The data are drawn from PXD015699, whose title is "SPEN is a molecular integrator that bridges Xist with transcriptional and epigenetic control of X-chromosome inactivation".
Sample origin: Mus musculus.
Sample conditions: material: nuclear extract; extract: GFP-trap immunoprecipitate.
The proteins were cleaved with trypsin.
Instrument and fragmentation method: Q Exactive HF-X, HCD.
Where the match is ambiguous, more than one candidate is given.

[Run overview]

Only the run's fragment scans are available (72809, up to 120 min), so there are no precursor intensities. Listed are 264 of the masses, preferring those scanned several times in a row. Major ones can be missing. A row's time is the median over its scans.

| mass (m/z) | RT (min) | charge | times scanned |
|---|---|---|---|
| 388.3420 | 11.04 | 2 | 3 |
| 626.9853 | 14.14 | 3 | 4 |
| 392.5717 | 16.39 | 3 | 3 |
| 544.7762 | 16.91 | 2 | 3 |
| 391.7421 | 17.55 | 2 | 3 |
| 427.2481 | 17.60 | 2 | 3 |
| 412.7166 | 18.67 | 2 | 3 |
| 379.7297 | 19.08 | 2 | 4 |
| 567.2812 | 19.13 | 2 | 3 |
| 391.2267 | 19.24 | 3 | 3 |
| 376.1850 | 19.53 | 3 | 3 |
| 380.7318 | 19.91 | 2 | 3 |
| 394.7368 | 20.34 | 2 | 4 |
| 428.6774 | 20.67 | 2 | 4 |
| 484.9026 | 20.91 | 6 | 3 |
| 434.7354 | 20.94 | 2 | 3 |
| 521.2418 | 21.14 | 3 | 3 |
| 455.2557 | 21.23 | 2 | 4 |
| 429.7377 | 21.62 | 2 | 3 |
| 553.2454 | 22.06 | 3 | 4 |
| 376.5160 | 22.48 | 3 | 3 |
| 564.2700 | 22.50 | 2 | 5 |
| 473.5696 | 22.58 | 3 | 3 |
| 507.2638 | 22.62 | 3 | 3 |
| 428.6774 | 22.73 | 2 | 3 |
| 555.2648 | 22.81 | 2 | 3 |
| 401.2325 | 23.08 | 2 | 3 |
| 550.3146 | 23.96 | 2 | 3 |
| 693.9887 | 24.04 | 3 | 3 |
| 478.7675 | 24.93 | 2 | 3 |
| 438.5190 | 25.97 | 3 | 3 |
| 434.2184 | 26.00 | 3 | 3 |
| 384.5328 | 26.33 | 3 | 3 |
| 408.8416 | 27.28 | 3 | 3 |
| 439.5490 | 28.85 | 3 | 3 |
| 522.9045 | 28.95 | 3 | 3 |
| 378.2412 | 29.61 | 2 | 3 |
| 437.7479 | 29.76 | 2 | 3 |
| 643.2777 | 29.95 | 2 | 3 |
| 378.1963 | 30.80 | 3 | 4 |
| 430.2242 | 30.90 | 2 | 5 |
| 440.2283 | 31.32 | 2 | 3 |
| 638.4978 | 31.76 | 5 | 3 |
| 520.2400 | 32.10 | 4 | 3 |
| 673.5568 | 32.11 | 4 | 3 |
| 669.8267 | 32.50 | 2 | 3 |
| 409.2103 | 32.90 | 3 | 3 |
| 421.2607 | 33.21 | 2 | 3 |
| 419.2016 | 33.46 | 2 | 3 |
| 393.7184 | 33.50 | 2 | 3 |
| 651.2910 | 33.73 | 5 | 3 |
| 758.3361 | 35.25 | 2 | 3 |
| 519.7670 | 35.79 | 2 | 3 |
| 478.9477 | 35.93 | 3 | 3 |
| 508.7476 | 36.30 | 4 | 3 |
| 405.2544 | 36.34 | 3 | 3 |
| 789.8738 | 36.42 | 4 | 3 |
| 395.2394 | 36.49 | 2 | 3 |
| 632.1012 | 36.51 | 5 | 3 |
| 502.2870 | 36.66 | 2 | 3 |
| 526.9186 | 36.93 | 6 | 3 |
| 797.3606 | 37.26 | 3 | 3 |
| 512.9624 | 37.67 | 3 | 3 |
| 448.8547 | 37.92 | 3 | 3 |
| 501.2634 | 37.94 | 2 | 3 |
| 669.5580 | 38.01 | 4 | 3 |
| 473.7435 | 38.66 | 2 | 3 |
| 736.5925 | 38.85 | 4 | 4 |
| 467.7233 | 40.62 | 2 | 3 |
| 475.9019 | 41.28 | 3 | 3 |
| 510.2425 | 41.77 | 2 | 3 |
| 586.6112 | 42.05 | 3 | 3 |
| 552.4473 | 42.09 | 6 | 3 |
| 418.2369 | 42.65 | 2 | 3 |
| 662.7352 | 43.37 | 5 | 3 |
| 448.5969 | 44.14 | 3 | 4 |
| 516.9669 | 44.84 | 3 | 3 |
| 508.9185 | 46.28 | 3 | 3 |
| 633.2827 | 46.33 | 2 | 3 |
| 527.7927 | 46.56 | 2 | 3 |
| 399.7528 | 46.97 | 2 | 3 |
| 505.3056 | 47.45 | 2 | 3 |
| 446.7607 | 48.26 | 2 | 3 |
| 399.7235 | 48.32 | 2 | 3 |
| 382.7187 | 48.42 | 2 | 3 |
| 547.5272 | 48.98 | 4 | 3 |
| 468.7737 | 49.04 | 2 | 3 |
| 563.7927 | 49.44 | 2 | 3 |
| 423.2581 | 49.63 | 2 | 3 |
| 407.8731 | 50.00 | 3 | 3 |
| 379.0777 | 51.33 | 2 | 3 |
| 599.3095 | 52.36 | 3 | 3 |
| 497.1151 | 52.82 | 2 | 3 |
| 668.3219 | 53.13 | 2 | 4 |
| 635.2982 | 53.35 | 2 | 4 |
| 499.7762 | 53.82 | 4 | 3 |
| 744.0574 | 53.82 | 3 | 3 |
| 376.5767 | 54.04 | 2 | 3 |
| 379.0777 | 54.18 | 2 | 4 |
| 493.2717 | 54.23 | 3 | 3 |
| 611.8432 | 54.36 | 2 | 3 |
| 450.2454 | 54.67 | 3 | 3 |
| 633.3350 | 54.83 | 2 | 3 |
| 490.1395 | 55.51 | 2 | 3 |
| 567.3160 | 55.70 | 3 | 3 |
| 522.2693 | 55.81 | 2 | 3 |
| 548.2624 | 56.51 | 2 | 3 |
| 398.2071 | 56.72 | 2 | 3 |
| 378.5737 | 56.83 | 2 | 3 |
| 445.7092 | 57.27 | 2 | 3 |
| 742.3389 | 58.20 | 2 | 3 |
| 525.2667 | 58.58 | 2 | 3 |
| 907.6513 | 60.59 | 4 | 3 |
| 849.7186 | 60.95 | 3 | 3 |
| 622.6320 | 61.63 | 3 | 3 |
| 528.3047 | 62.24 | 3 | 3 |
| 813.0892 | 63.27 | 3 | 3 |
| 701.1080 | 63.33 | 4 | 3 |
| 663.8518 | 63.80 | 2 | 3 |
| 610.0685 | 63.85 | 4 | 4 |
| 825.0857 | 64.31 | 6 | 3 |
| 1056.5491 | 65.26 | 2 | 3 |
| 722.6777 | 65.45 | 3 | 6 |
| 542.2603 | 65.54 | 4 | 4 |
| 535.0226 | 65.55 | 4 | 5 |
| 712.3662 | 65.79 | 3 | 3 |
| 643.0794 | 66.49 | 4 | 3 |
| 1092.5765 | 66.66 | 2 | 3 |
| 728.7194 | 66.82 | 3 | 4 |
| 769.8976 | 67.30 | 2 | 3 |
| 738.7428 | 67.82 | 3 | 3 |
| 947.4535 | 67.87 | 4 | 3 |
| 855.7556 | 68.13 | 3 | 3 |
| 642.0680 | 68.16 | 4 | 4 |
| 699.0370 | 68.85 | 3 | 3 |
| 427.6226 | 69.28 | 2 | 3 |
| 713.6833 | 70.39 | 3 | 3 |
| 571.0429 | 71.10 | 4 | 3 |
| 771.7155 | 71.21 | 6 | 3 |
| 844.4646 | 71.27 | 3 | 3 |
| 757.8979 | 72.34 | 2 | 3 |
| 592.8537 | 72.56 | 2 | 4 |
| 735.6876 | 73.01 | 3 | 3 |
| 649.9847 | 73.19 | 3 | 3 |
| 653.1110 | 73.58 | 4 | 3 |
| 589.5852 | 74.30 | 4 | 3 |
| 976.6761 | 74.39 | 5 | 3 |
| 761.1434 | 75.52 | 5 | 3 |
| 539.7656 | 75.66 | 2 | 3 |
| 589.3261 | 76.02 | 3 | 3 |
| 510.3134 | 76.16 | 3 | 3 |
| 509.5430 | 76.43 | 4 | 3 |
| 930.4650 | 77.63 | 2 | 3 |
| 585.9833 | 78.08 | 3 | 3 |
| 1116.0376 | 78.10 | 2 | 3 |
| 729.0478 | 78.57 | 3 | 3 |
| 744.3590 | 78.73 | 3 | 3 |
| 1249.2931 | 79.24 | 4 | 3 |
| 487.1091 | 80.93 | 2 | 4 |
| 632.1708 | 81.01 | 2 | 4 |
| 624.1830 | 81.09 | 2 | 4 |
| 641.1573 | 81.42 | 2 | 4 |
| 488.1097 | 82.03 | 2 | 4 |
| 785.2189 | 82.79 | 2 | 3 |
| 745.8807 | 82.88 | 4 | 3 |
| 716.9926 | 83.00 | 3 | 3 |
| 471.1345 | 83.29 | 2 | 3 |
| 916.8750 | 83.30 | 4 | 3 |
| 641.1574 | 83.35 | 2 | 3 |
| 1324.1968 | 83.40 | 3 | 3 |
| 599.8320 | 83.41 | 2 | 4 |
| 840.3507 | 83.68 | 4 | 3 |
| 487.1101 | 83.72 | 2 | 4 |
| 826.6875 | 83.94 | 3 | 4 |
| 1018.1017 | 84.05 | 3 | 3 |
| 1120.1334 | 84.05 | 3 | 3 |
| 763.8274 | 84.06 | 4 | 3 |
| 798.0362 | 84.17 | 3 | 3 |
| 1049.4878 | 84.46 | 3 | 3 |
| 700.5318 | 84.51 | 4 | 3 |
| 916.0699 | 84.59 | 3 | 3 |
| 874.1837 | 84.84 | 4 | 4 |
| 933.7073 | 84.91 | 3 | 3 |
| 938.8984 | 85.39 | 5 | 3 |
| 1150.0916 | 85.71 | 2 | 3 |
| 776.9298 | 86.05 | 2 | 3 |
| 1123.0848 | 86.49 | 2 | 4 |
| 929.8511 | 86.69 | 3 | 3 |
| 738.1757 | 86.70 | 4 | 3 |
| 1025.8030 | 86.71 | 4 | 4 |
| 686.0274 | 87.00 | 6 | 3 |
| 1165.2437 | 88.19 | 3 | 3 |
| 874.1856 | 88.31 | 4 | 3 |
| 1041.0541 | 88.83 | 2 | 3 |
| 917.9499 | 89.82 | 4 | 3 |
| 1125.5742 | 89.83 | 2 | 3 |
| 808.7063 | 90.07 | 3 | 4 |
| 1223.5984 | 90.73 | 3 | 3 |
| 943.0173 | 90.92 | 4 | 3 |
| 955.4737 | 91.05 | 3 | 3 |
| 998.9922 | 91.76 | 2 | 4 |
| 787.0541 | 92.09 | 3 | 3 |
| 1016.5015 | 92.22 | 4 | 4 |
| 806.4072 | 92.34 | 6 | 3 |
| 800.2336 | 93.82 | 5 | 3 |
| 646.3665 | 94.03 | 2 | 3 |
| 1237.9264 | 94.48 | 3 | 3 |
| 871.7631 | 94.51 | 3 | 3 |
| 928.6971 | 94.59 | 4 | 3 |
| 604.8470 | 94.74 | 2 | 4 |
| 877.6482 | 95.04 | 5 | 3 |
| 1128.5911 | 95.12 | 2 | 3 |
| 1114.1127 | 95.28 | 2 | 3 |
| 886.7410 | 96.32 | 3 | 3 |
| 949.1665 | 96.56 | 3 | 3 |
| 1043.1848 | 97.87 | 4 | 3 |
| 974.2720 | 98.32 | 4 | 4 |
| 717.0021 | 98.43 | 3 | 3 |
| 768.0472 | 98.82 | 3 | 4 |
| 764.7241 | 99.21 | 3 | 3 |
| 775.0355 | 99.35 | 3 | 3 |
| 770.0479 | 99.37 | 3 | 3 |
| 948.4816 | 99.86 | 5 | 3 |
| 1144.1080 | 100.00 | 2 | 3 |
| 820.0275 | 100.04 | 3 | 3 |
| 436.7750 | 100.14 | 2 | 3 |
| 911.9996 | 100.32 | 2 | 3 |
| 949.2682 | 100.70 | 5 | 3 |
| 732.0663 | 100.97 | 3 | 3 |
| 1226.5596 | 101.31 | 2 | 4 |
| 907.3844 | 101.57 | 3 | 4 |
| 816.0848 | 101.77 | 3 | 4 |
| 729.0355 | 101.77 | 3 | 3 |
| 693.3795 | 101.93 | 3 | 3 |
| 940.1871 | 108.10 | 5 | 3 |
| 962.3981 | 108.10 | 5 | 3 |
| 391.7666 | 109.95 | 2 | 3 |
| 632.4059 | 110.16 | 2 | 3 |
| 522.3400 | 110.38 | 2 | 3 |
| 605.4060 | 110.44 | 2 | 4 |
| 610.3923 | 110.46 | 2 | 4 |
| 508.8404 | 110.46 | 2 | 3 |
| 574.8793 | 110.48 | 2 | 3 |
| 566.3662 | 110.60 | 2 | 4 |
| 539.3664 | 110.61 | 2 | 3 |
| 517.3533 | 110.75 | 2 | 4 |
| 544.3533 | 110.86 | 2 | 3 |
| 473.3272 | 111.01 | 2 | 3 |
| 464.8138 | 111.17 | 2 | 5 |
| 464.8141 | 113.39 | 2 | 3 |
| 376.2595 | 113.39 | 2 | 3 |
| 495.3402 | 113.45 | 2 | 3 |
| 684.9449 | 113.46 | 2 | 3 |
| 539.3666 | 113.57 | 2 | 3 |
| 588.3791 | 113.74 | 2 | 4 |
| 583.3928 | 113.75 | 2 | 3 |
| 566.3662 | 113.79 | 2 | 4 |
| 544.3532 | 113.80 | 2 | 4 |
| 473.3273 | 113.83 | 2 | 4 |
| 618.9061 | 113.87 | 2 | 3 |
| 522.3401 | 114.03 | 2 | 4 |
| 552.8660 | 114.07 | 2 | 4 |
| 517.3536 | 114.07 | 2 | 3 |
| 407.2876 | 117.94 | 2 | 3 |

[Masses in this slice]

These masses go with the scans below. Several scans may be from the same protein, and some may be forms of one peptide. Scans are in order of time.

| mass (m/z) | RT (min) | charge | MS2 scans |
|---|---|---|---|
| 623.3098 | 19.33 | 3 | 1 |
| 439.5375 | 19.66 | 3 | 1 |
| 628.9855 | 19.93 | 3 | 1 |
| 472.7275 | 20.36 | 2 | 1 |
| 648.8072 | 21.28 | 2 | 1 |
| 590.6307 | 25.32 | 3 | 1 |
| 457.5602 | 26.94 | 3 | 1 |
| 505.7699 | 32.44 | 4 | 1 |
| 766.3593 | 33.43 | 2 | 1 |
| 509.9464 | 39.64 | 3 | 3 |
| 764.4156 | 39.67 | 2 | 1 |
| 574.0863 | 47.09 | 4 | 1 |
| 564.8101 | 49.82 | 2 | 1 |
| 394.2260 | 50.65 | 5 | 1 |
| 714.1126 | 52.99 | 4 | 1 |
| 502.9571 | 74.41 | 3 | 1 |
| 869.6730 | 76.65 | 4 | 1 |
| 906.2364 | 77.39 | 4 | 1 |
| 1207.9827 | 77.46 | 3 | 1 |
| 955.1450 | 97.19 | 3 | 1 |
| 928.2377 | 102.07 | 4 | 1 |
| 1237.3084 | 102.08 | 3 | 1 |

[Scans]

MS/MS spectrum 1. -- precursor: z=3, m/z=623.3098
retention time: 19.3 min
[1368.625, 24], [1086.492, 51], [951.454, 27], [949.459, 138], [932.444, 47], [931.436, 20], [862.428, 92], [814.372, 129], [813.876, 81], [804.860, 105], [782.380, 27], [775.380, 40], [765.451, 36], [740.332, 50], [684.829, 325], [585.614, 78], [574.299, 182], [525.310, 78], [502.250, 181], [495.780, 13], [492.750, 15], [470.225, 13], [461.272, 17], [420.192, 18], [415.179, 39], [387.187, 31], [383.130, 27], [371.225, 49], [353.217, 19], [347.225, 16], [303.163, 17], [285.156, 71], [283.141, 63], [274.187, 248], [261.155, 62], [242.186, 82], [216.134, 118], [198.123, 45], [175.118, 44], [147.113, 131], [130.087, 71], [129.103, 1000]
Fragment matches: 129.10 -> y1-H2O | 130.09 -> y1-NH3 | 147.11 -> y1 | 242.19 -> b2 | 283.14 -> internal PGQ | 347.23 -> y3 | 353.22 -> b3-H2O | 371.23 -> b3 | 387.19 -> internal KEE | 461.27 -> y4 | 585.61 -> y16^3 | 684.83 -> y13^2 | 804.86 -> y15-H2O^2 | 813.88 -> y15^2 | 814.37 -> y15^2+i | 862.43 -> y8 | 931.44 -> y9-H2O | 932.44 -> y9-NH3 | 949.46 -> y9
Sequence: IKEEPGQHSSGQENTVK (near certain)

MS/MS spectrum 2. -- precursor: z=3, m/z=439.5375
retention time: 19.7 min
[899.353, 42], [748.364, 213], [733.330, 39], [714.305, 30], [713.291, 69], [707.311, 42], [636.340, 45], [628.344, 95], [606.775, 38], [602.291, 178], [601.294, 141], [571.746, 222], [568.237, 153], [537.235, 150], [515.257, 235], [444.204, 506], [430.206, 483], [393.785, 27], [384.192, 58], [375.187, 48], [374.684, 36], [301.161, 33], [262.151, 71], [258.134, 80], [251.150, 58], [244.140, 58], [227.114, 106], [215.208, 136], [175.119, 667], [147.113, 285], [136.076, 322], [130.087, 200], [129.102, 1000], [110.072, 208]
Fragment matches: 136.08 -> imm Y | 175.12 -> y1 | 227.11 -> b2-NH3 | 244.14 -> b2 | 301.16 -> b3 | 375.19 -> b6^2 | 430.21 -> b4 | 444.20 -> y6^2 | 537.24 -> y8^2 | 568.24 -> y4 | 571.75 -> b9^2 | 606.78 -> y9-NH3^2 | 707.31 -> y5-NH3
Sequence: SRGEYRDYDR (near certain)

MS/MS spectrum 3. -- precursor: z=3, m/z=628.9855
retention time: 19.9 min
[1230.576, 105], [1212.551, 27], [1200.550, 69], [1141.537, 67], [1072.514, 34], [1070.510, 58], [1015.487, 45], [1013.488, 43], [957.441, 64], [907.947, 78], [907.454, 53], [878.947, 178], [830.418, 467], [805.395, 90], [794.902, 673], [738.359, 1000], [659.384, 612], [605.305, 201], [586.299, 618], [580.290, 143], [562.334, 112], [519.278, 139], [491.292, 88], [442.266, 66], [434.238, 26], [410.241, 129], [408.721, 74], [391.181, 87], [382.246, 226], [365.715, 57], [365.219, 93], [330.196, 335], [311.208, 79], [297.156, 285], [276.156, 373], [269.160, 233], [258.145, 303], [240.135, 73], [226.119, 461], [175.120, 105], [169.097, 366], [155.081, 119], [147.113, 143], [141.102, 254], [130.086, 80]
Fragment matches: 130.09 -> y1-NH3 | 141.10 -> internal PA-CO | 147.11 -> y1 | 155.08 -> internal GP | 169.10 -> internal PA | 226.12 -> b3 | 258.15 -> y2-H2O | 269.16 -> a4 | 276.16 -> y2 | 297.16 -> b4 | 382.25 -> a5 | 391.18 -> y3 | 410.24 -> b5 | 519.28 -> y4 | 586.30 -> y16^3 | 605.31 -> y17^3 | 738.36 -> y13^2 | 794.90 -> y14^2 | 805.40 -> b16^2 | 830.42 -> y15^2 | 878.95 -> y16^2 | 907.45 -> y17^2
Sequence: AGPALGEGERKANDKDEK (near certain)

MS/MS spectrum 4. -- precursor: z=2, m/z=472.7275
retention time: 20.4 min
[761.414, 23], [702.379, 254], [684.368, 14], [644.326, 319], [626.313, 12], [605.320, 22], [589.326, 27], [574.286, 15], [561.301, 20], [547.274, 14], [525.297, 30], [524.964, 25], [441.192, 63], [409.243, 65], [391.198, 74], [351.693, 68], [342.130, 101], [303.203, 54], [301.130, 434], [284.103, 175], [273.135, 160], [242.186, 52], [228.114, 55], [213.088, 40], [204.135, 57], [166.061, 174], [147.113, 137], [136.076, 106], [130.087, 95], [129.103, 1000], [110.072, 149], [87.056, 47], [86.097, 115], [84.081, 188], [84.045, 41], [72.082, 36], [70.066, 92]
Fragment matches: 70.07 -> imm P | 72.08 -> imm V | 84.05 -> imm E-H2O | 84.08 -> imm K-NH3 | 110.07 -> imm H | 129.10 -> y1-H2O | 130.09 -> y1-NH3 | 136.08 -> imm Y | 147.11 -> y1 | 204.14 -> y2 | 273.14 -> a2 | 301.13 -> b2 | 303.20 -> y3 | 342.13 -> internal PDE | 391.20 -> y7^2 | 547.27 -> y5 | 626.31 -> y6-H2O | 644.33 -> y6
Sequence: YHPDEVGK (near certain)

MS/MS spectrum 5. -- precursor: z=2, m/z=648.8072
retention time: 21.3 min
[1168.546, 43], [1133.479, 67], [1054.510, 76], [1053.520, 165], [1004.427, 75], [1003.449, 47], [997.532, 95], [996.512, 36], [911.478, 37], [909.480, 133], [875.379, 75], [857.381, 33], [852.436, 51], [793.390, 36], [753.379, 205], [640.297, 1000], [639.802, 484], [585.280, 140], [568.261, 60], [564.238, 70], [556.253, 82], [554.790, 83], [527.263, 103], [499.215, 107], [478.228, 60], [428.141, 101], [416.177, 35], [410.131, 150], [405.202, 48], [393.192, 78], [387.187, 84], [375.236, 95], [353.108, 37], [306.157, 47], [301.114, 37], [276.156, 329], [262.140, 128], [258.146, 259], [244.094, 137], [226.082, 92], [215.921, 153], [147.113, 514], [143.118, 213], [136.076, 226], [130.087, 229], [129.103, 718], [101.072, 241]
Fragment matches: 101.07 -> a1 | 129.10 -> y1-H2O | 130.09 -> y1-NH3 | 136.08 -> imm Y | 147.11 -> y1 | 226.08 -> b2-H2O | 244.09 -> b2 | 258.15 -> y2-H2O | 276.16 -> y2 | 301.11 -> b3 | 387.19 -> y3-H2O | 405.20 -> y3 | 428.14 -> b5-NH3 | 478.23 -> internal KGYE | 527.26 -> y10^2 | 568.26 -> y4 | 639.80 -> prec-H2O^2 | 640.30 -> prec-NH3^2 | 753.38 -> y6 | 852.44 -> y7 | 875.38 -> b9-NH3 | 909.48 -> y8 | 996.51 -> y9 | 1003.45 -> b10-H2O | 1004.43 -> b10-NH3 | 1053.52 -> y10 | 1133.48 -> b11-NH3 | 1168.55 -> y11
Sequence: QDGSGVKGYEEK (near certain)

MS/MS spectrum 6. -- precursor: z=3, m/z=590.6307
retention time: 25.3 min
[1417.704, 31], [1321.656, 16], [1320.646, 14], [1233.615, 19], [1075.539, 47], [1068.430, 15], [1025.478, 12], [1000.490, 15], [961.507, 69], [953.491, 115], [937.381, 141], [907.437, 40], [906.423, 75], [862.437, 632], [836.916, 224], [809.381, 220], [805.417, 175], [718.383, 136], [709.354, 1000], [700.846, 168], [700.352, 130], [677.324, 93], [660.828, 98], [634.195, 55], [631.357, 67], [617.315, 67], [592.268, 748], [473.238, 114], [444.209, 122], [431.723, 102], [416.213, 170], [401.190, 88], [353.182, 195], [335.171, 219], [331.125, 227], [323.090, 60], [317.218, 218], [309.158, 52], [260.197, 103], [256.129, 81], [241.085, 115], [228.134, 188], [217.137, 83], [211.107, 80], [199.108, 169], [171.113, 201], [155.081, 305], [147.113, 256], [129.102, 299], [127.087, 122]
Fragment matches: 127.09 -> a2 | 129.10 -> y1-H2O | 147.11 -> y1 | 155.08 -> b2 | 171.11 -> internal PT-CO | 199.11 -> internal PT | 256.13 -> internal GPT | 335.17 -> b4-H2O | 353.18 -> b4 | 431.72 -> y9^2 | 617.32 -> y13^2 | 631.36 -> y6 | 660.83 -> y14^2 | 677.32 -> b8-H2O | 700.35 -> y15-H2O^2 | 700.85 -> y15-NH3^2 | 709.35 -> y15^2 | 718.38 -> y7 | 805.42 -> y8 | 809.38 -> b9 | 836.92 -> y18^2 | 862.44 -> y9 | 961.51 -> y10 | 1075.54 -> y11 | 1233.62 -> y13 | 1320.65 -> y14 | 1321.66 -> y14+i | 1417.70 -> y15
Sequence: PGPTPSGTNVGSSGRSPSK (near certain)

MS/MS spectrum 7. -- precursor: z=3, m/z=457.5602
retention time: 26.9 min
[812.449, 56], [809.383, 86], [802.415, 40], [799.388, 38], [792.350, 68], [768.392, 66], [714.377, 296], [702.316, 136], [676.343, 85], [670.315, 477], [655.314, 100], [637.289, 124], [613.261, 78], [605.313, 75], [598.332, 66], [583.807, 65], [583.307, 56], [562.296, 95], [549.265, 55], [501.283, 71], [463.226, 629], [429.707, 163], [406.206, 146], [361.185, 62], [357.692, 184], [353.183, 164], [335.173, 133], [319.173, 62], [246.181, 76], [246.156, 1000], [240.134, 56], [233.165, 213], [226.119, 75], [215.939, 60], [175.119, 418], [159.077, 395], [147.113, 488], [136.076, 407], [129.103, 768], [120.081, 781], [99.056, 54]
Compared with scan 6, the neutral mass is about 399.21 Da lighter. Shared peaks include scan 6's b4 and b9. Moved by the same mass: scan 6's y7 to 319.17 (y3 here), y8 to 406.21 (y4 here), y9 to 463.23 (y5 here), y10 to 562.30 (y6 here), y11 to 676.34 (y7 here).
Fragment matches: 175.12 -> y1 | 319.17 -> y3 | 335.17 -> b4-H2O | 353.18 -> b4 | 406.21 -> y4 | 463.23 -> y5 | 562.30 -> y6 | 676.34 -> y7 | 792.35 -> b9-NH3 | 809.38 -> b9
Sequence: PGPTPSGTNVGSSGR (near certain)

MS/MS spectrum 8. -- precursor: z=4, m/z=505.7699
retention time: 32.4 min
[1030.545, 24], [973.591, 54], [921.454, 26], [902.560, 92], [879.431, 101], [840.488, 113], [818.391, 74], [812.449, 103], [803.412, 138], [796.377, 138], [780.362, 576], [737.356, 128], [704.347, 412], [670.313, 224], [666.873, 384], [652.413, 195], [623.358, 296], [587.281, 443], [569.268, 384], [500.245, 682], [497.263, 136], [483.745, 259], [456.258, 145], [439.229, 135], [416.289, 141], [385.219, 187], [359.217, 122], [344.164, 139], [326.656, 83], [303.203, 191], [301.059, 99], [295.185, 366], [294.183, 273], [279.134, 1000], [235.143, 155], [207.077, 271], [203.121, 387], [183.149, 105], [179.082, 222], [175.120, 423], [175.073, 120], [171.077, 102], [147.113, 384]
Fragment matches: 147.11 -> y1 | 303.20 -> y3 | 385.22 -> b3 | 416.29 -> y4 | 500.25 -> b4 | 569.27 -> b5-H2O | 587.28 -> b5 | 623.36 -> y12^2 | 652.41 -> y6 | 666.87 -> y13^2 | 670.31 -> b6-H2O | 879.43 -> b17-NH3^2 | 902.56 -> y8 | 973.59 -> y9
Sequence: RVEDSTSSGQAHIHVIGVK (near certain)

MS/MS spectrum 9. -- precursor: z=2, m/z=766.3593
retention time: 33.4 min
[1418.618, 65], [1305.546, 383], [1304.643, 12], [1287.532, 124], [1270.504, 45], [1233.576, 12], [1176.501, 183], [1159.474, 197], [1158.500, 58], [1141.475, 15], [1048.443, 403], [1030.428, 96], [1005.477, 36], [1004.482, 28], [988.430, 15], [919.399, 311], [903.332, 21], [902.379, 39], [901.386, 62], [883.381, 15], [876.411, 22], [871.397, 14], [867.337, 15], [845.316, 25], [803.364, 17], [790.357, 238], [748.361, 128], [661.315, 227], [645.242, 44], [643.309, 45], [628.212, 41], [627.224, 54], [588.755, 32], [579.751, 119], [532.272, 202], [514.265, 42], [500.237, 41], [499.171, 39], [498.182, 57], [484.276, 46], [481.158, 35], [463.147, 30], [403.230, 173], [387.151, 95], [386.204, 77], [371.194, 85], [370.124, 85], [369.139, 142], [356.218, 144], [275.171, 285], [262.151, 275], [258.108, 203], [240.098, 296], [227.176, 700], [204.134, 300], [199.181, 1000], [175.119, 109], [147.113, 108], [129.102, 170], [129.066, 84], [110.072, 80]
Fragment matches: 129.07 -> internal AG | 129.10 -> y1-H2O | 147.11 -> y1 | 199.18 -> a2 | 204.13 -> y2 | 227.18 -> b2 | 240.10 -> internal EQ-H2O | 258.11 -> internal EQ | 275.17 -> y3 | 356.22 -> b3 | 369.14 -> internal EQE-H2O | 371.19 -> internal LEQ | 386.20 -> y4-NH3 | 387.15 -> internal EQE | 403.23 -> y4 | 484.28 -> b4 | 500.24 -> internal LEQE | 514.27 -> y5-H2O | 532.27 -> y5 | 579.75 -> y10-H2O^2 | 588.76 -> y10^2 | 643.31 -> y6-H2O | 661.32 -> y6 | 790.36 -> y7 | 871.40 -> b7 | 901.39 -> y8-H2O | 902.38 -> y8-NH3 | 919.40 -> y8 | 1030.43 -> y9-H2O | 1048.44 -> y9 | 1158.50 -> y10-H2O | 1159.47 -> y10-NH3 | 1176.50 -> y10 | 1287.53 -> y11-H2O | 1305.55 -> y11 | 1418.62 -> y12
Sequence: ILEQEEEEEQAGK (near certain)

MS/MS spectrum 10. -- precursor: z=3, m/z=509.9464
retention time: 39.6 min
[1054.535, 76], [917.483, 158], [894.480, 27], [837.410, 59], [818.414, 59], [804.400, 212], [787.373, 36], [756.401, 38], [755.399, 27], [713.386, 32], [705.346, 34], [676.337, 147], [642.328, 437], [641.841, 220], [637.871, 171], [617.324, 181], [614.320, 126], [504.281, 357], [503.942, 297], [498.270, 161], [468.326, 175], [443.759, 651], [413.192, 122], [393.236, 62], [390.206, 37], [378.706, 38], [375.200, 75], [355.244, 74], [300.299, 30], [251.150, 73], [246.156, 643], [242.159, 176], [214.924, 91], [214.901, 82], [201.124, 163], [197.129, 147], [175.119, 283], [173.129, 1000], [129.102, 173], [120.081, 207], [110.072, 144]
Fragment matches: 175.12 -> y1 | 246.16 -> y2 | 375.20 -> y3 | 378.71 -> y6-NH3^2 | 443.76 -> y7^2 | 503.94 -> prec-H2O^3 | 504.28 -> b8-NH3^2 | 617.32 -> y5 | 641.84 -> b10^2 | 755.40 -> b6 | 756.40 -> y6-NH3 | 894.48 -> b7-NH3
Sequence: QLRDELRLEEAR (near certain)
Likely also present: SIFQHIQSAQSQR, charge 3, m/z 510.60; its peaks: 201.12 -> b2 | 676.34 -> y6 | 804.40 -> y7 | 917.48 -> y8 | 1054.54 -> y9

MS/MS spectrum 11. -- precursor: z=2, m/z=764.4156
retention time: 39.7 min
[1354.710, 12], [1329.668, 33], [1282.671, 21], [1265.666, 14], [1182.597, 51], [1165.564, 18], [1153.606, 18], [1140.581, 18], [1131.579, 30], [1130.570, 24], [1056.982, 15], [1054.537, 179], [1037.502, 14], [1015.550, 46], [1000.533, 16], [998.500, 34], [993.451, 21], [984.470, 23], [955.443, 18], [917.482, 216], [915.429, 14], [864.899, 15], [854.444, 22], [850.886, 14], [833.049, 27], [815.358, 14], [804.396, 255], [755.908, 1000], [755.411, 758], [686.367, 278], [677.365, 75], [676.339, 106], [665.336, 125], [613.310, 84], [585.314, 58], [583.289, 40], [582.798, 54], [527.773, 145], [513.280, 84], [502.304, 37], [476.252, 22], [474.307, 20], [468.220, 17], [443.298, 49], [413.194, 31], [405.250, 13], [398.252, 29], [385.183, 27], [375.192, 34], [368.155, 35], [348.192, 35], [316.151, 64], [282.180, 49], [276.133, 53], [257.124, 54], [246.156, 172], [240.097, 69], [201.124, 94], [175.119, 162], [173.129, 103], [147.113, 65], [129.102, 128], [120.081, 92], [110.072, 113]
The same neutral mass as scan 10, at another charge and at about the same time. Recurring here: that scan's b6, y1, y2 and y3.
Fragment matches: 175.12 -> y1 | 246.16 -> y2 | 375.19 -> y3 | 398.25 -> b3 | 513.28 -> b4 | 677.37 -> b11^2 | 755.41 -> b6 | 755.91 -> prec-NH3^2 | 1015.55 -> y8 | 1130.57 -> y9 | 1131.58 -> y9+i | 1265.67 -> b10-NH3 | 1282.67 -> b10
Sequence: QLRDELRLEEAR (near certain)
Likely also present: SIFQHIQSAQSQR, charge 2, m/z 765.39; its peaks: 201.12 -> b2 | 348.19 -> b3 | 476.25 -> b4 | 613.31 -> b5 | 676.34 -> y6 | 804.40 -> y7 | 917.48 -> y8 | 1054.54 -> y9 | 1140.58 -> b10 | 1182.60 -> y10 | 1329.67 -> y11

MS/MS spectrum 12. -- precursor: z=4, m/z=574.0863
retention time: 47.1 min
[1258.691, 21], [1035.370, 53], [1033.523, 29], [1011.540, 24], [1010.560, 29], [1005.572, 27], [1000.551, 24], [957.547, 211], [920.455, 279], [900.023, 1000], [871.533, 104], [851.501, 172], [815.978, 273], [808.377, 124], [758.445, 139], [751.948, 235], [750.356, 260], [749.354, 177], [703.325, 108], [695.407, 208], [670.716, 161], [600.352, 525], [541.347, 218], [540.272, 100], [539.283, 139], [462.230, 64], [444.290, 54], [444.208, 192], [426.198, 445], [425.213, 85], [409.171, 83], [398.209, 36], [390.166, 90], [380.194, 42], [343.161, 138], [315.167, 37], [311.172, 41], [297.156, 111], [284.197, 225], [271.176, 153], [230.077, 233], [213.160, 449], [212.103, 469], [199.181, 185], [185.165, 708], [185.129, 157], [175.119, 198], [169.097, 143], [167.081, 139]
Fragment matches: 169.10 -> internal AP | 175.12 -> y1 | 185.13 -> internal IA | 185.17 -> a2 | 212.10 -> internal PN | 213.16 -> b2 | 271.18 -> y5^2 | 284.20 -> b3 | 297.16 -> internal PAQ | 380.19 -> internal APNP | 444.29 -> y4 | 541.35 -> y5 | 600.35 -> y17^3 | 670.72 -> y19^3 | 695.41 -> y13^2 | 751.95 -> y14^2 | 815.98 -> y15^2 | 851.50 -> y16^2 | 900.02 -> y17^2 | 1005.57 -> y19^2
Sequence: VIAPNPAQLQGQRGPPKPGIVR (near certain)

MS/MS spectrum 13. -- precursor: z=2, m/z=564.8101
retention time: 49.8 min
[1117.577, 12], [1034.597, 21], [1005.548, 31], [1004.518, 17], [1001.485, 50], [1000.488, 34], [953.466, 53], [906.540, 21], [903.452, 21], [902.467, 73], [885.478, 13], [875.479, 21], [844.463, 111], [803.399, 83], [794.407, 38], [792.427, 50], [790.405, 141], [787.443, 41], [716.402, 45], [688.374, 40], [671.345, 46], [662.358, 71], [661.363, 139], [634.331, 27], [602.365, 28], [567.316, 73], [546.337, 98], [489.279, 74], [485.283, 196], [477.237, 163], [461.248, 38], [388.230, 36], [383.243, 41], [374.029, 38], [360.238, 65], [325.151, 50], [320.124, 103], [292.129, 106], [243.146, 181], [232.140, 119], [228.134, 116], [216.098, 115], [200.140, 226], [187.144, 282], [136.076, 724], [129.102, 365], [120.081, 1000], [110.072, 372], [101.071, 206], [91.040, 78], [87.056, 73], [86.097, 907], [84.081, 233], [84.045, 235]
Fragment matches: 86.10 -> imm L/I | 87.06 -> imm N | 232.14 -> y2 | 325.15 -> b4-NH3 | 489.28 -> y5 | 602.37 -> y6 | 716.40 -> y7 | 787.44 -> y8 | 844.46 -> y9
Sequence: GNLGANLSGLGR (near certain)

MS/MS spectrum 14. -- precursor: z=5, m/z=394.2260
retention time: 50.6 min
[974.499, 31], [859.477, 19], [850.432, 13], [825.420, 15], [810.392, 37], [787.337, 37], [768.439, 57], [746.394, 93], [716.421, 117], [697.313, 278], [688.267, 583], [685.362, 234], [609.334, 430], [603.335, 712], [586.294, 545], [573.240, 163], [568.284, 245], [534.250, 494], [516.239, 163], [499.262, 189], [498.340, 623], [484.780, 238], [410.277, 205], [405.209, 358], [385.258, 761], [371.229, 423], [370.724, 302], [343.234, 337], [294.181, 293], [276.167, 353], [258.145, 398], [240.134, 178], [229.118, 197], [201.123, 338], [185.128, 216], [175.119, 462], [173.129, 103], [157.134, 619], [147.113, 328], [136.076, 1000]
Fragment matches: 136.08 -> imm Y | 175.12 -> y1 | 276.17 -> y2 | 294.18 -> b9^3 | 410.28 -> b4 | 609.33 -> y5 | 746.39 -> y6 | 859.48 -> y7 | 974.50 -> y8
Sequence: KIPAVGGKELDLHGLYTR (very likely)
Likely also present: ISGLIYEETR, charge 3, m/z 394.21; its peaks: 201.12 -> b2 | 258.15 -> b3 | 371.23 -> b4 | 405.21 -> y3 | 534.25 -> y4 | 697.31 -> y5

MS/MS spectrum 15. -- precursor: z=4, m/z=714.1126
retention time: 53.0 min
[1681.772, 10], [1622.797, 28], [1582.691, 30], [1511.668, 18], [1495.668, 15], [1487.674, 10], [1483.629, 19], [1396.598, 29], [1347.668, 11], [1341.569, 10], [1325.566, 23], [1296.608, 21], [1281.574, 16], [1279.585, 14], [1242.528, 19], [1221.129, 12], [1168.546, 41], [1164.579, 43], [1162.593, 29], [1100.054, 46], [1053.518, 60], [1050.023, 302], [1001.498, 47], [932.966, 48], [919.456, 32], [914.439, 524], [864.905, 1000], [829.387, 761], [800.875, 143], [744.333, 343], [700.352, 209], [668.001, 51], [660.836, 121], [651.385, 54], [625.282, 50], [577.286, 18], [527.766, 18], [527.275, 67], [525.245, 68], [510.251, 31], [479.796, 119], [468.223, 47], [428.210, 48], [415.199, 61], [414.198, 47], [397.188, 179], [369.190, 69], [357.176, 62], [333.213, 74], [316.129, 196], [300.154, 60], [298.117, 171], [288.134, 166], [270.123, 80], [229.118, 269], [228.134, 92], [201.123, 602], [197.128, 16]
Fragment matches: 201.12 -> a2 | 229.12 -> b2 | 300.15 -> b3 | 357.18 -> internal NLE | 414.20 -> b4 | 428.21 -> internal ANLE | 510.25 -> b5-NH3 | 625.28 -> y5 | 668.00 -> b19^3 | 700.35 -> y19^3 | 932.97 -> y17^2 | 1001.50 -> b19^2 | 1050.02 -> y19^2 | 1053.52 -> y10 | 1168.55 -> y11 | 1279.59 -> y12-NH3 | 1296.61 -> y12 | 1622.80 -> y15
Sequence: DLANLEVPHELPTKQDGSGVKGYEEK (very likely)

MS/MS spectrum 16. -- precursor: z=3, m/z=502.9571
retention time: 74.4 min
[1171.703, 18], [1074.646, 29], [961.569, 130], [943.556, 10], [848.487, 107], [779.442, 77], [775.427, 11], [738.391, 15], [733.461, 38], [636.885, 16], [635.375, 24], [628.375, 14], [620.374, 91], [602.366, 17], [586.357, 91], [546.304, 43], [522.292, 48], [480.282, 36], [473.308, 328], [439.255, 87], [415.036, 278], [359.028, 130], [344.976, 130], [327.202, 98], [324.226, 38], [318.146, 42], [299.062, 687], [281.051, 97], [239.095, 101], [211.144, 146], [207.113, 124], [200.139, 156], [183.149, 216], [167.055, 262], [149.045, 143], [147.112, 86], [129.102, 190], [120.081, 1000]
Fragment matches: 120.08 -> imm F | 129.10 -> y1-H2O | 147.11 -> y1 | 183.15 -> internal PI-CO | 207.11 -> a2 | 211.14 -> internal PI | 318.15 -> b3-H2O | 324.23 -> internal PIL | 327.20 -> internal PTK | 439.26 -> internal PILD | 473.31 -> y4 | 586.36 -> y10^2 | 602.37 -> y5-H2O | 620.37 -> y5 | 636.89 -> y11^2 | 733.46 -> y6 | 848.49 -> y7 | 943.56 -> y8-H2O | 961.57 -> y8 | 1074.65 -> y9 | 1171.70 -> y10
Sequence: FSTPILDLFPTKK (near certain)

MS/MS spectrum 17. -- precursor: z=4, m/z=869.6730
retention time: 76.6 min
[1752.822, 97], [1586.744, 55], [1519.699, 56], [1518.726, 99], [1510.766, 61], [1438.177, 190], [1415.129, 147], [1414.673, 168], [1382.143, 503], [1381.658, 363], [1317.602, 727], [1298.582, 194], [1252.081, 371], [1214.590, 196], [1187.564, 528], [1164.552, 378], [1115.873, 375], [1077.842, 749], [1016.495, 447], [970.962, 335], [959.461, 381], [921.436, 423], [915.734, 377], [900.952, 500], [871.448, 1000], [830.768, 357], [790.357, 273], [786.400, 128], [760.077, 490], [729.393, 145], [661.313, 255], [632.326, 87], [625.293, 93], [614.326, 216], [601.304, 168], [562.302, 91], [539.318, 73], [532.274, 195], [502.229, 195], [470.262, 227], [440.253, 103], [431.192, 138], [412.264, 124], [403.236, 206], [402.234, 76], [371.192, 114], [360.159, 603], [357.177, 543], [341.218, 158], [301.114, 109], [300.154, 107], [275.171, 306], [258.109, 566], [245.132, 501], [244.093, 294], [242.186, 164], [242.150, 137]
Relative to scan 9, this peptide measures about 1943.96 Da heavier. Shared peaks include that scan's y3, y4, y5, y6 and y7.
Fragment matches: 242.15 -> internal AAV | 242.19 -> internal IK | 244.09 -> internal EN | 245.13 -> b2 | 258.11 -> internal EQ | 275.17 -> y3 | 300.15 -> internal LDA | 357.18 -> internal DAAV | 360.16 -> b3 | 371.19 -> internal LEQ | 403.24 -> y4 | 431.19 -> b4 | 502.23 -> b5 | 532.27 -> y5 | 601.30 -> b6 | 661.31 -> y6 | 790.36 -> y7 | 900.95 -> y15^2 | 921.44 -> y24^3 | 1077.84 -> y29^3 | 1187.56 -> y21^2 | 1252.08 -> y22^2 | 1317.60 -> y23^2 | 1381.66 -> y24^2 | 1438.18 -> y25^2
Sequence: MLDAAVIKMEGGTENDLRILEQEEEEEQAGK (near certain)

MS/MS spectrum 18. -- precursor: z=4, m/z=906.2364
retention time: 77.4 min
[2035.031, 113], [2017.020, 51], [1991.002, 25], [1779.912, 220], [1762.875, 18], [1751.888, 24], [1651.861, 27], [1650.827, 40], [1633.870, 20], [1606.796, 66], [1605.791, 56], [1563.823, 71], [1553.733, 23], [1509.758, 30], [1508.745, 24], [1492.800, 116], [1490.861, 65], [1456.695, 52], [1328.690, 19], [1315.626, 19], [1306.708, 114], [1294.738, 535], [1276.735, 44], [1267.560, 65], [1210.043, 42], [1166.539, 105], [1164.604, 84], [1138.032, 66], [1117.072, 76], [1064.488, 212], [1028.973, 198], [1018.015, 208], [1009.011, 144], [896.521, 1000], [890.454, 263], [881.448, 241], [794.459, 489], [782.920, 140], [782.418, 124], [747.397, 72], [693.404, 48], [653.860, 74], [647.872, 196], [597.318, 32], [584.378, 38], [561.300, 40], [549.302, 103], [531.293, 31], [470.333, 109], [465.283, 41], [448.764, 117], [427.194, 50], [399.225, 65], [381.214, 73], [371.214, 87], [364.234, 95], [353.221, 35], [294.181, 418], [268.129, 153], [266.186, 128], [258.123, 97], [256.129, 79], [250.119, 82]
Fragment matches: 256.13 -> internal PGT | 258.12 -> internal WA | 294.18 -> internal PPV | 364.23 -> b3 | 399.23 -> internal PTSL | 427.19 -> internal PSQN | 448.76 -> y8^2 | 465.28 -> b4 | 470.33 -> y4 | 549.30 -> internal PGTPPV | 584.38 -> y5 | 597.32 -> b10^2 | 647.87 -> y12^2 | 653.86 -> b11^2 | 782.42 -> b13^2 | 782.92 -> b13^2+i | 794.46 -> y15^2 | 881.45 -> b15-H2O^2 | 890.45 -> b15^2 | 896.52 -> y8 | 1009.01 -> b18-H2O^2 | 1018.02 -> b18^2 | 1164.60 -> b21^2 | 1276.74 -> y12-H2O | 1294.74 -> y12 | 1306.71 -> b11 | 1490.86 -> y14 | 1492.80 -> b12 | 1563.82 -> b13 | 1762.88 -> b15-NH3 | 1779.91 -> b15 | 2017.02 -> b18-H2O | 2035.03 -> b18
Sequence: LIHTLDDRTQLWASEPGTPPVPTSLPSQNPILK (very likely)

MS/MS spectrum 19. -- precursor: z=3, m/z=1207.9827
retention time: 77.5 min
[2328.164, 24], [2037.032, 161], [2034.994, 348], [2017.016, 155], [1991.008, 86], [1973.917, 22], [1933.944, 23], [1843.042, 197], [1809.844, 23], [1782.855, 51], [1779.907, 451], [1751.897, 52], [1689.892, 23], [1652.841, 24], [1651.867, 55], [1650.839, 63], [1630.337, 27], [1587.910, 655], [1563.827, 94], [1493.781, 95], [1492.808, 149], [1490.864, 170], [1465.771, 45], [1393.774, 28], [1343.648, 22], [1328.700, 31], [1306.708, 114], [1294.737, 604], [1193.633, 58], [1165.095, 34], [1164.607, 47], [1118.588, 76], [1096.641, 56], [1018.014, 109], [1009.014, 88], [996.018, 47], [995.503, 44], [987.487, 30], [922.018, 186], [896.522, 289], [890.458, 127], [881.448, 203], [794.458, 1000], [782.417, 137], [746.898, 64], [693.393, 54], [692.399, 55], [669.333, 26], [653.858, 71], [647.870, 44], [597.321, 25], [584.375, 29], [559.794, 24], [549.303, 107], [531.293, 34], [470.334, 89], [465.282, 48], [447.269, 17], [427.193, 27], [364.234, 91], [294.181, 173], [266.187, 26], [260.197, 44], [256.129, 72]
The same neutral mass as scan 18, at another charge and at about the same time. Shared peaks include that scan's b21^2, y4, y5, y8, y12, y12^2, y14 and y15^2.
Fragment matches: 256.13 -> internal PGT | 260.20 -> y2 | 294.18 -> internal PPV | 364.23 -> b3 | 427.19 -> internal PSQN | 447.27 -> b4-H2O | 465.28 -> b4 | 470.33 -> y4 | 549.30 -> internal PGTPPV | 584.38 -> y5 | 597.32 -> b10^2 | 647.87 -> y12^2 | 653.86 -> b11^2 | 693.39 -> b6 | 746.90 -> b12^2 | 782.42 -> b13^2 | 794.46 -> y15^2 | 881.45 -> b15-H2O^2 | 890.46 -> b15^2 | 896.52 -> y8 | 922.02 -> y18^2 | 1009.01 -> b18-H2O^2 | 1018.01 -> b18^2 | 1096.64 -> y10 | 1164.61 -> b21^2 | 1193.63 -> b10 | 1294.74 -> y12 | 1306.71 -> b11 | 1490.86 -> y14 | 1492.81 -> b12 | 1563.83 -> b13 | 1587.91 -> y15 | 1650.84 -> b14 | 1751.90 -> a15 | 1779.91 -> b15 | 1843.04 -> y18 | 2017.02 -> b18-H2O
Sequence: LIHTLDDRTQLWASEPGTPPVPTSLPSQNPILK (near certain)

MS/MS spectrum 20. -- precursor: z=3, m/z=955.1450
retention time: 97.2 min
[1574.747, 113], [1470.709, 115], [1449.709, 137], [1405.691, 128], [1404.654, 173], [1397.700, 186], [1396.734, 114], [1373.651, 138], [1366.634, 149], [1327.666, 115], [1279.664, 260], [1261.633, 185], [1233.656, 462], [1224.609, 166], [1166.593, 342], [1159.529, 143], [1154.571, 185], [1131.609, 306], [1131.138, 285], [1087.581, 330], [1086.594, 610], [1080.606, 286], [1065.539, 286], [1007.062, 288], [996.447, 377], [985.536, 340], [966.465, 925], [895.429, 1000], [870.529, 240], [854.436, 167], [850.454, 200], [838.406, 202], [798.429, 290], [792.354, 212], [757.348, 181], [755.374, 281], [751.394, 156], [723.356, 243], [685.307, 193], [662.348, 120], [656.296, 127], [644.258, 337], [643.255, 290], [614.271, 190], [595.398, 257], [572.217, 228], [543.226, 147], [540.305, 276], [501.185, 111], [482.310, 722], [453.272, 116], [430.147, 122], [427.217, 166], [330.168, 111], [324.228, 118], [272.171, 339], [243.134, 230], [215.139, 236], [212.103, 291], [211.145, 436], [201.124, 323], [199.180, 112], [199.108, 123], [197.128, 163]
Fragment matches: 215.14 -> a2 | 243.13 -> b2 | 272.17 -> y2 | 324.23 -> internal LPL | 330.17 -> b3 | 427.22 -> b4 | 482.31 -> y4 | 540.31 -> b5 | 595.40 -> y5 | 751.39 -> b7 | 870.53 -> y7 | 985.54 -> y8 | 1086.59 -> y9 | 1233.66 -> y10 | 1366.63 -> b14 | 1396.73 -> y11 | 1449.71 -> b15-H2O
Sequence: IESPIPNPSGTESGTYFTDFQLPLPR (near certain)

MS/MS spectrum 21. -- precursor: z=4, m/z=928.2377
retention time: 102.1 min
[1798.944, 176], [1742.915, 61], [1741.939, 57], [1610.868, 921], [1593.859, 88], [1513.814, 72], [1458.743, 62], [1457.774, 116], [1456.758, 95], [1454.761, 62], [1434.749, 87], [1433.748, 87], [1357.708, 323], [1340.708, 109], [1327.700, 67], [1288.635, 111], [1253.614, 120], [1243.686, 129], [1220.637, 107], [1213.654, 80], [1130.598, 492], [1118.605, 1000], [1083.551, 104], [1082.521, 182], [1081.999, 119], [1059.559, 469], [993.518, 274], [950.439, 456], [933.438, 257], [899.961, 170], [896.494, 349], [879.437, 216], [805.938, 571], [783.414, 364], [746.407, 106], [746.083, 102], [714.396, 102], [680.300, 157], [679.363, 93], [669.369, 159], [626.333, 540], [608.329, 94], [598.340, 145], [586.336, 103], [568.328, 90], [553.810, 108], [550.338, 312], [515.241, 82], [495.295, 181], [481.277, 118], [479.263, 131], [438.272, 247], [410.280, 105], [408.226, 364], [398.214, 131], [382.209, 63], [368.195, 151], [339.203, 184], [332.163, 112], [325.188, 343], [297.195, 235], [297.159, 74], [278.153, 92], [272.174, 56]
Fragment matches: 297.16 -> internal QAP | 325.19 -> internal PGGL | 332.16 -> b3 | 339.20 -> internal PQL | 368.20 -> internal AQAP | 398.21 -> y4 | 438.27 -> internal PGGLL | 481.28 -> internal PGVNI | 495.30 -> internal PGGLLG | 568.33 -> y6 | 669.37 -> y7 | 679.36 -> y13^2 | 680.30 -> b6 | 746.08 -> y23^3 | 783.41 -> y8 | 805.94 -> y16^2 | 896.49 -> y9 | 899.96 -> y18^2 | 950.44 -> b9 | 1059.56 -> y10 | 1118.61 -> y23^2 | 1130.60 -> y11 | 1243.69 -> y12 | 1288.64 -> b12 | 1340.71 -> y13-NH3 | 1357.71 -> y13 | 1513.81 -> y15 | 1593.86 -> y16-NH3 | 1610.87 -> y16 | 1741.94 -> y17 | 1798.94 -> b18
Sequence: SMLSNFAQAPQLSVPGGLLGMPGVNIAYLNTGIGGHK (near certain)

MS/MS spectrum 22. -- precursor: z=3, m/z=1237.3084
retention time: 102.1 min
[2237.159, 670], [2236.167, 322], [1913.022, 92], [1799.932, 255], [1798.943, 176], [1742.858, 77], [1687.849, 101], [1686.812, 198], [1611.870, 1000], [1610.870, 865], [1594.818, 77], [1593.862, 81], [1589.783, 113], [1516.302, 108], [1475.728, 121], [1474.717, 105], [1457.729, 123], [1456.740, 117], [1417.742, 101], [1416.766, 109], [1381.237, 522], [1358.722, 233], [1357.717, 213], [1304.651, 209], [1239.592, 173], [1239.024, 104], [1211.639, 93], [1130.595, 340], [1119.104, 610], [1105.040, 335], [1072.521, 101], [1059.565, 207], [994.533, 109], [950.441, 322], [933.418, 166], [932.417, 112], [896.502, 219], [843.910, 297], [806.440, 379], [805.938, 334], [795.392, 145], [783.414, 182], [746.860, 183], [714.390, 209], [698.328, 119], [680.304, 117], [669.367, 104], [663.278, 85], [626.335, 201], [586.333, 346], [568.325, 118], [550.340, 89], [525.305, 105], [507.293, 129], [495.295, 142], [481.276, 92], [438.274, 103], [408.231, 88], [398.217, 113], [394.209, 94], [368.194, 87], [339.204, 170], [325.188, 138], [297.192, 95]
Same neutral mass as scan 21, at another charge and at about the same time. Shared peaks include scan 21's y7, y8, y9, y10, y11, y13, y16 and y16^2.
Fragment matches: 325.19 -> internal PGGL | 339.20 -> internal PQL | 368.19 -> internal AQAP | 398.22 -> y4 | 438.27 -> internal PGGLL | 481.28 -> internal PGVNI | 495.30 -> internal PGGLLG | 525.31 -> internal PQLSV | 568.33 -> y6 | 663.28 -> b6-NH3 | 669.37 -> y7 | 680.30 -> b6 | 783.41 -> y8 | 805.94 -> y16^2 | 806.44 -> y16^2+i | 896.50 -> y9 | 932.42 -> b9-H2O | 933.42 -> b9-NH3 | 950.44 -> b9 | 1059.57 -> y10 | 1130.60 -> y11 | 1211.64 -> y25^2 | 1357.72 -> y13 | 1358.72 -> y13+i | 1456.74 -> b14-H2O | 1457.73 -> b14-NH3 | 1474.72 -> b14 | 1475.73 -> b14+i | 1593.86 -> y16-NH3 | 1610.87 -> y16 | 1611.87 -> y16+i | 1798.94 -> b18 | 1799.93 -> b18+i | 2236.17 -> y23 | 2237.16 -> y23+i
Sequence: SMLSNFAQAPQLSVPGGLLGMPGVNIAYLNTGIGGHK (very likely)

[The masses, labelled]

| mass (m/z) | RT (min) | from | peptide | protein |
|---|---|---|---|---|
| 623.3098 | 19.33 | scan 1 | IKEEPGQHSSGQENTVK | Rlf |
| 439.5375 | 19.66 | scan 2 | SRGEYRDYDR | Srrt |
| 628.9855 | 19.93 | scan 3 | AGPALGEGERKANDKDEK | Srrt |
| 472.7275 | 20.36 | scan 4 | YHPDEVGK | Srrt |
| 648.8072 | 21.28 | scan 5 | QDGSGVKGYEEK | Gatad2b |
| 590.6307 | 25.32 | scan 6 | PGPTPSGTNVGSSGRSPSK | Sec61b |
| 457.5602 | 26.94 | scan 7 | PGPTPSGTNVGSSGR | Sec61b |
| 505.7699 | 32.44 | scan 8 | RVEDSTSSGQAHIHVIGVK | Arid2 |
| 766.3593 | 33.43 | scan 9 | ILEQEEEEEQAGK | Srrt |
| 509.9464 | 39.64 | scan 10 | QLRDELRLEEAR | Gatad2b |
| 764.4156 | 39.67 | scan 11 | QLRDELRLEEAR | Gatad2b |
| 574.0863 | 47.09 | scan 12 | VIAPNPAQLQGQRGPPKPGIVR | Gatad2b |
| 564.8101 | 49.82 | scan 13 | GNLGANLSGLGR | Nfrkb |
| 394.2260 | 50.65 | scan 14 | KIPAVGGKELDLHGLYTR | Arid2 |
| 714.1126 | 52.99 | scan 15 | DLANLEVPHELPTKQDGSGVKGYEEK | Gatad2b |
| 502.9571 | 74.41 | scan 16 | FSTPILDLFPTKK | Rlf |
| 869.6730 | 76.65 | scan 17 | MLDAAVIKMEGGTENDLRILEQEEEEEQAGK | Srrt |
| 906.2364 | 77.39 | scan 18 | LIHTLDDRTQLWASEPGTPPVPTSLPSQNPILK | Srrt |
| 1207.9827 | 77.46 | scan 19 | LIHTLDDRTQLWASEPGTPPVPTSLPSQNPILK | Srrt |
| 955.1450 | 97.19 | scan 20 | IESPIPNPSGTESGTYFTDFQLPLPR | Rlf |
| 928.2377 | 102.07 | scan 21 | SMLSNFAQAPQLSVPGGLLGMPGVNIAYLNTGIGGHK | Gatad2b |
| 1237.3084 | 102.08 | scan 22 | SMLSNFAQAPQLSVPGGLLGMPGVNIAYLNTGIGGHK | Gatad2b |

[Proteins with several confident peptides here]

- Scans 1, 16 and 20: 3 peptides of Rearranged L-myc fusion sequence (Rlf, A2A7F4). These scans cover residues 1702-1744 and 1897-1909 of its 1918 residues.
- Scans 2, 3, 4, 9, 17, 18 and 19: 6 peptides of Serrate RNA effector molecule homolog (Srrt, Q99MR6). These scans cover residues 51-60, 201-208, 249-279, 291-308 and 526-558 of its 875 residues.
- Scans 5, 10, 11, 12, 15, 21 and 22: 5 peptides of Transcriptional repressor p66-beta (Gatad2b, Q8VHR5). These scans cover residues 53-78, 169-180, 266-287 and 529-565 of its 594 residues.
- Scans 6 and 7: 2 peptides of Protein transport protein Sec61 subunit beta (Sec61b, Q9CQS8). These scans cover residues 2-20 of its 96 residues.
- Scans 8 and 14: 2 peptides of AT-rich interactive domain-containing protein 2 (Arid2, E9Q7E2). These scans cover residues 36-53 and 582-600 of its 1828 residues.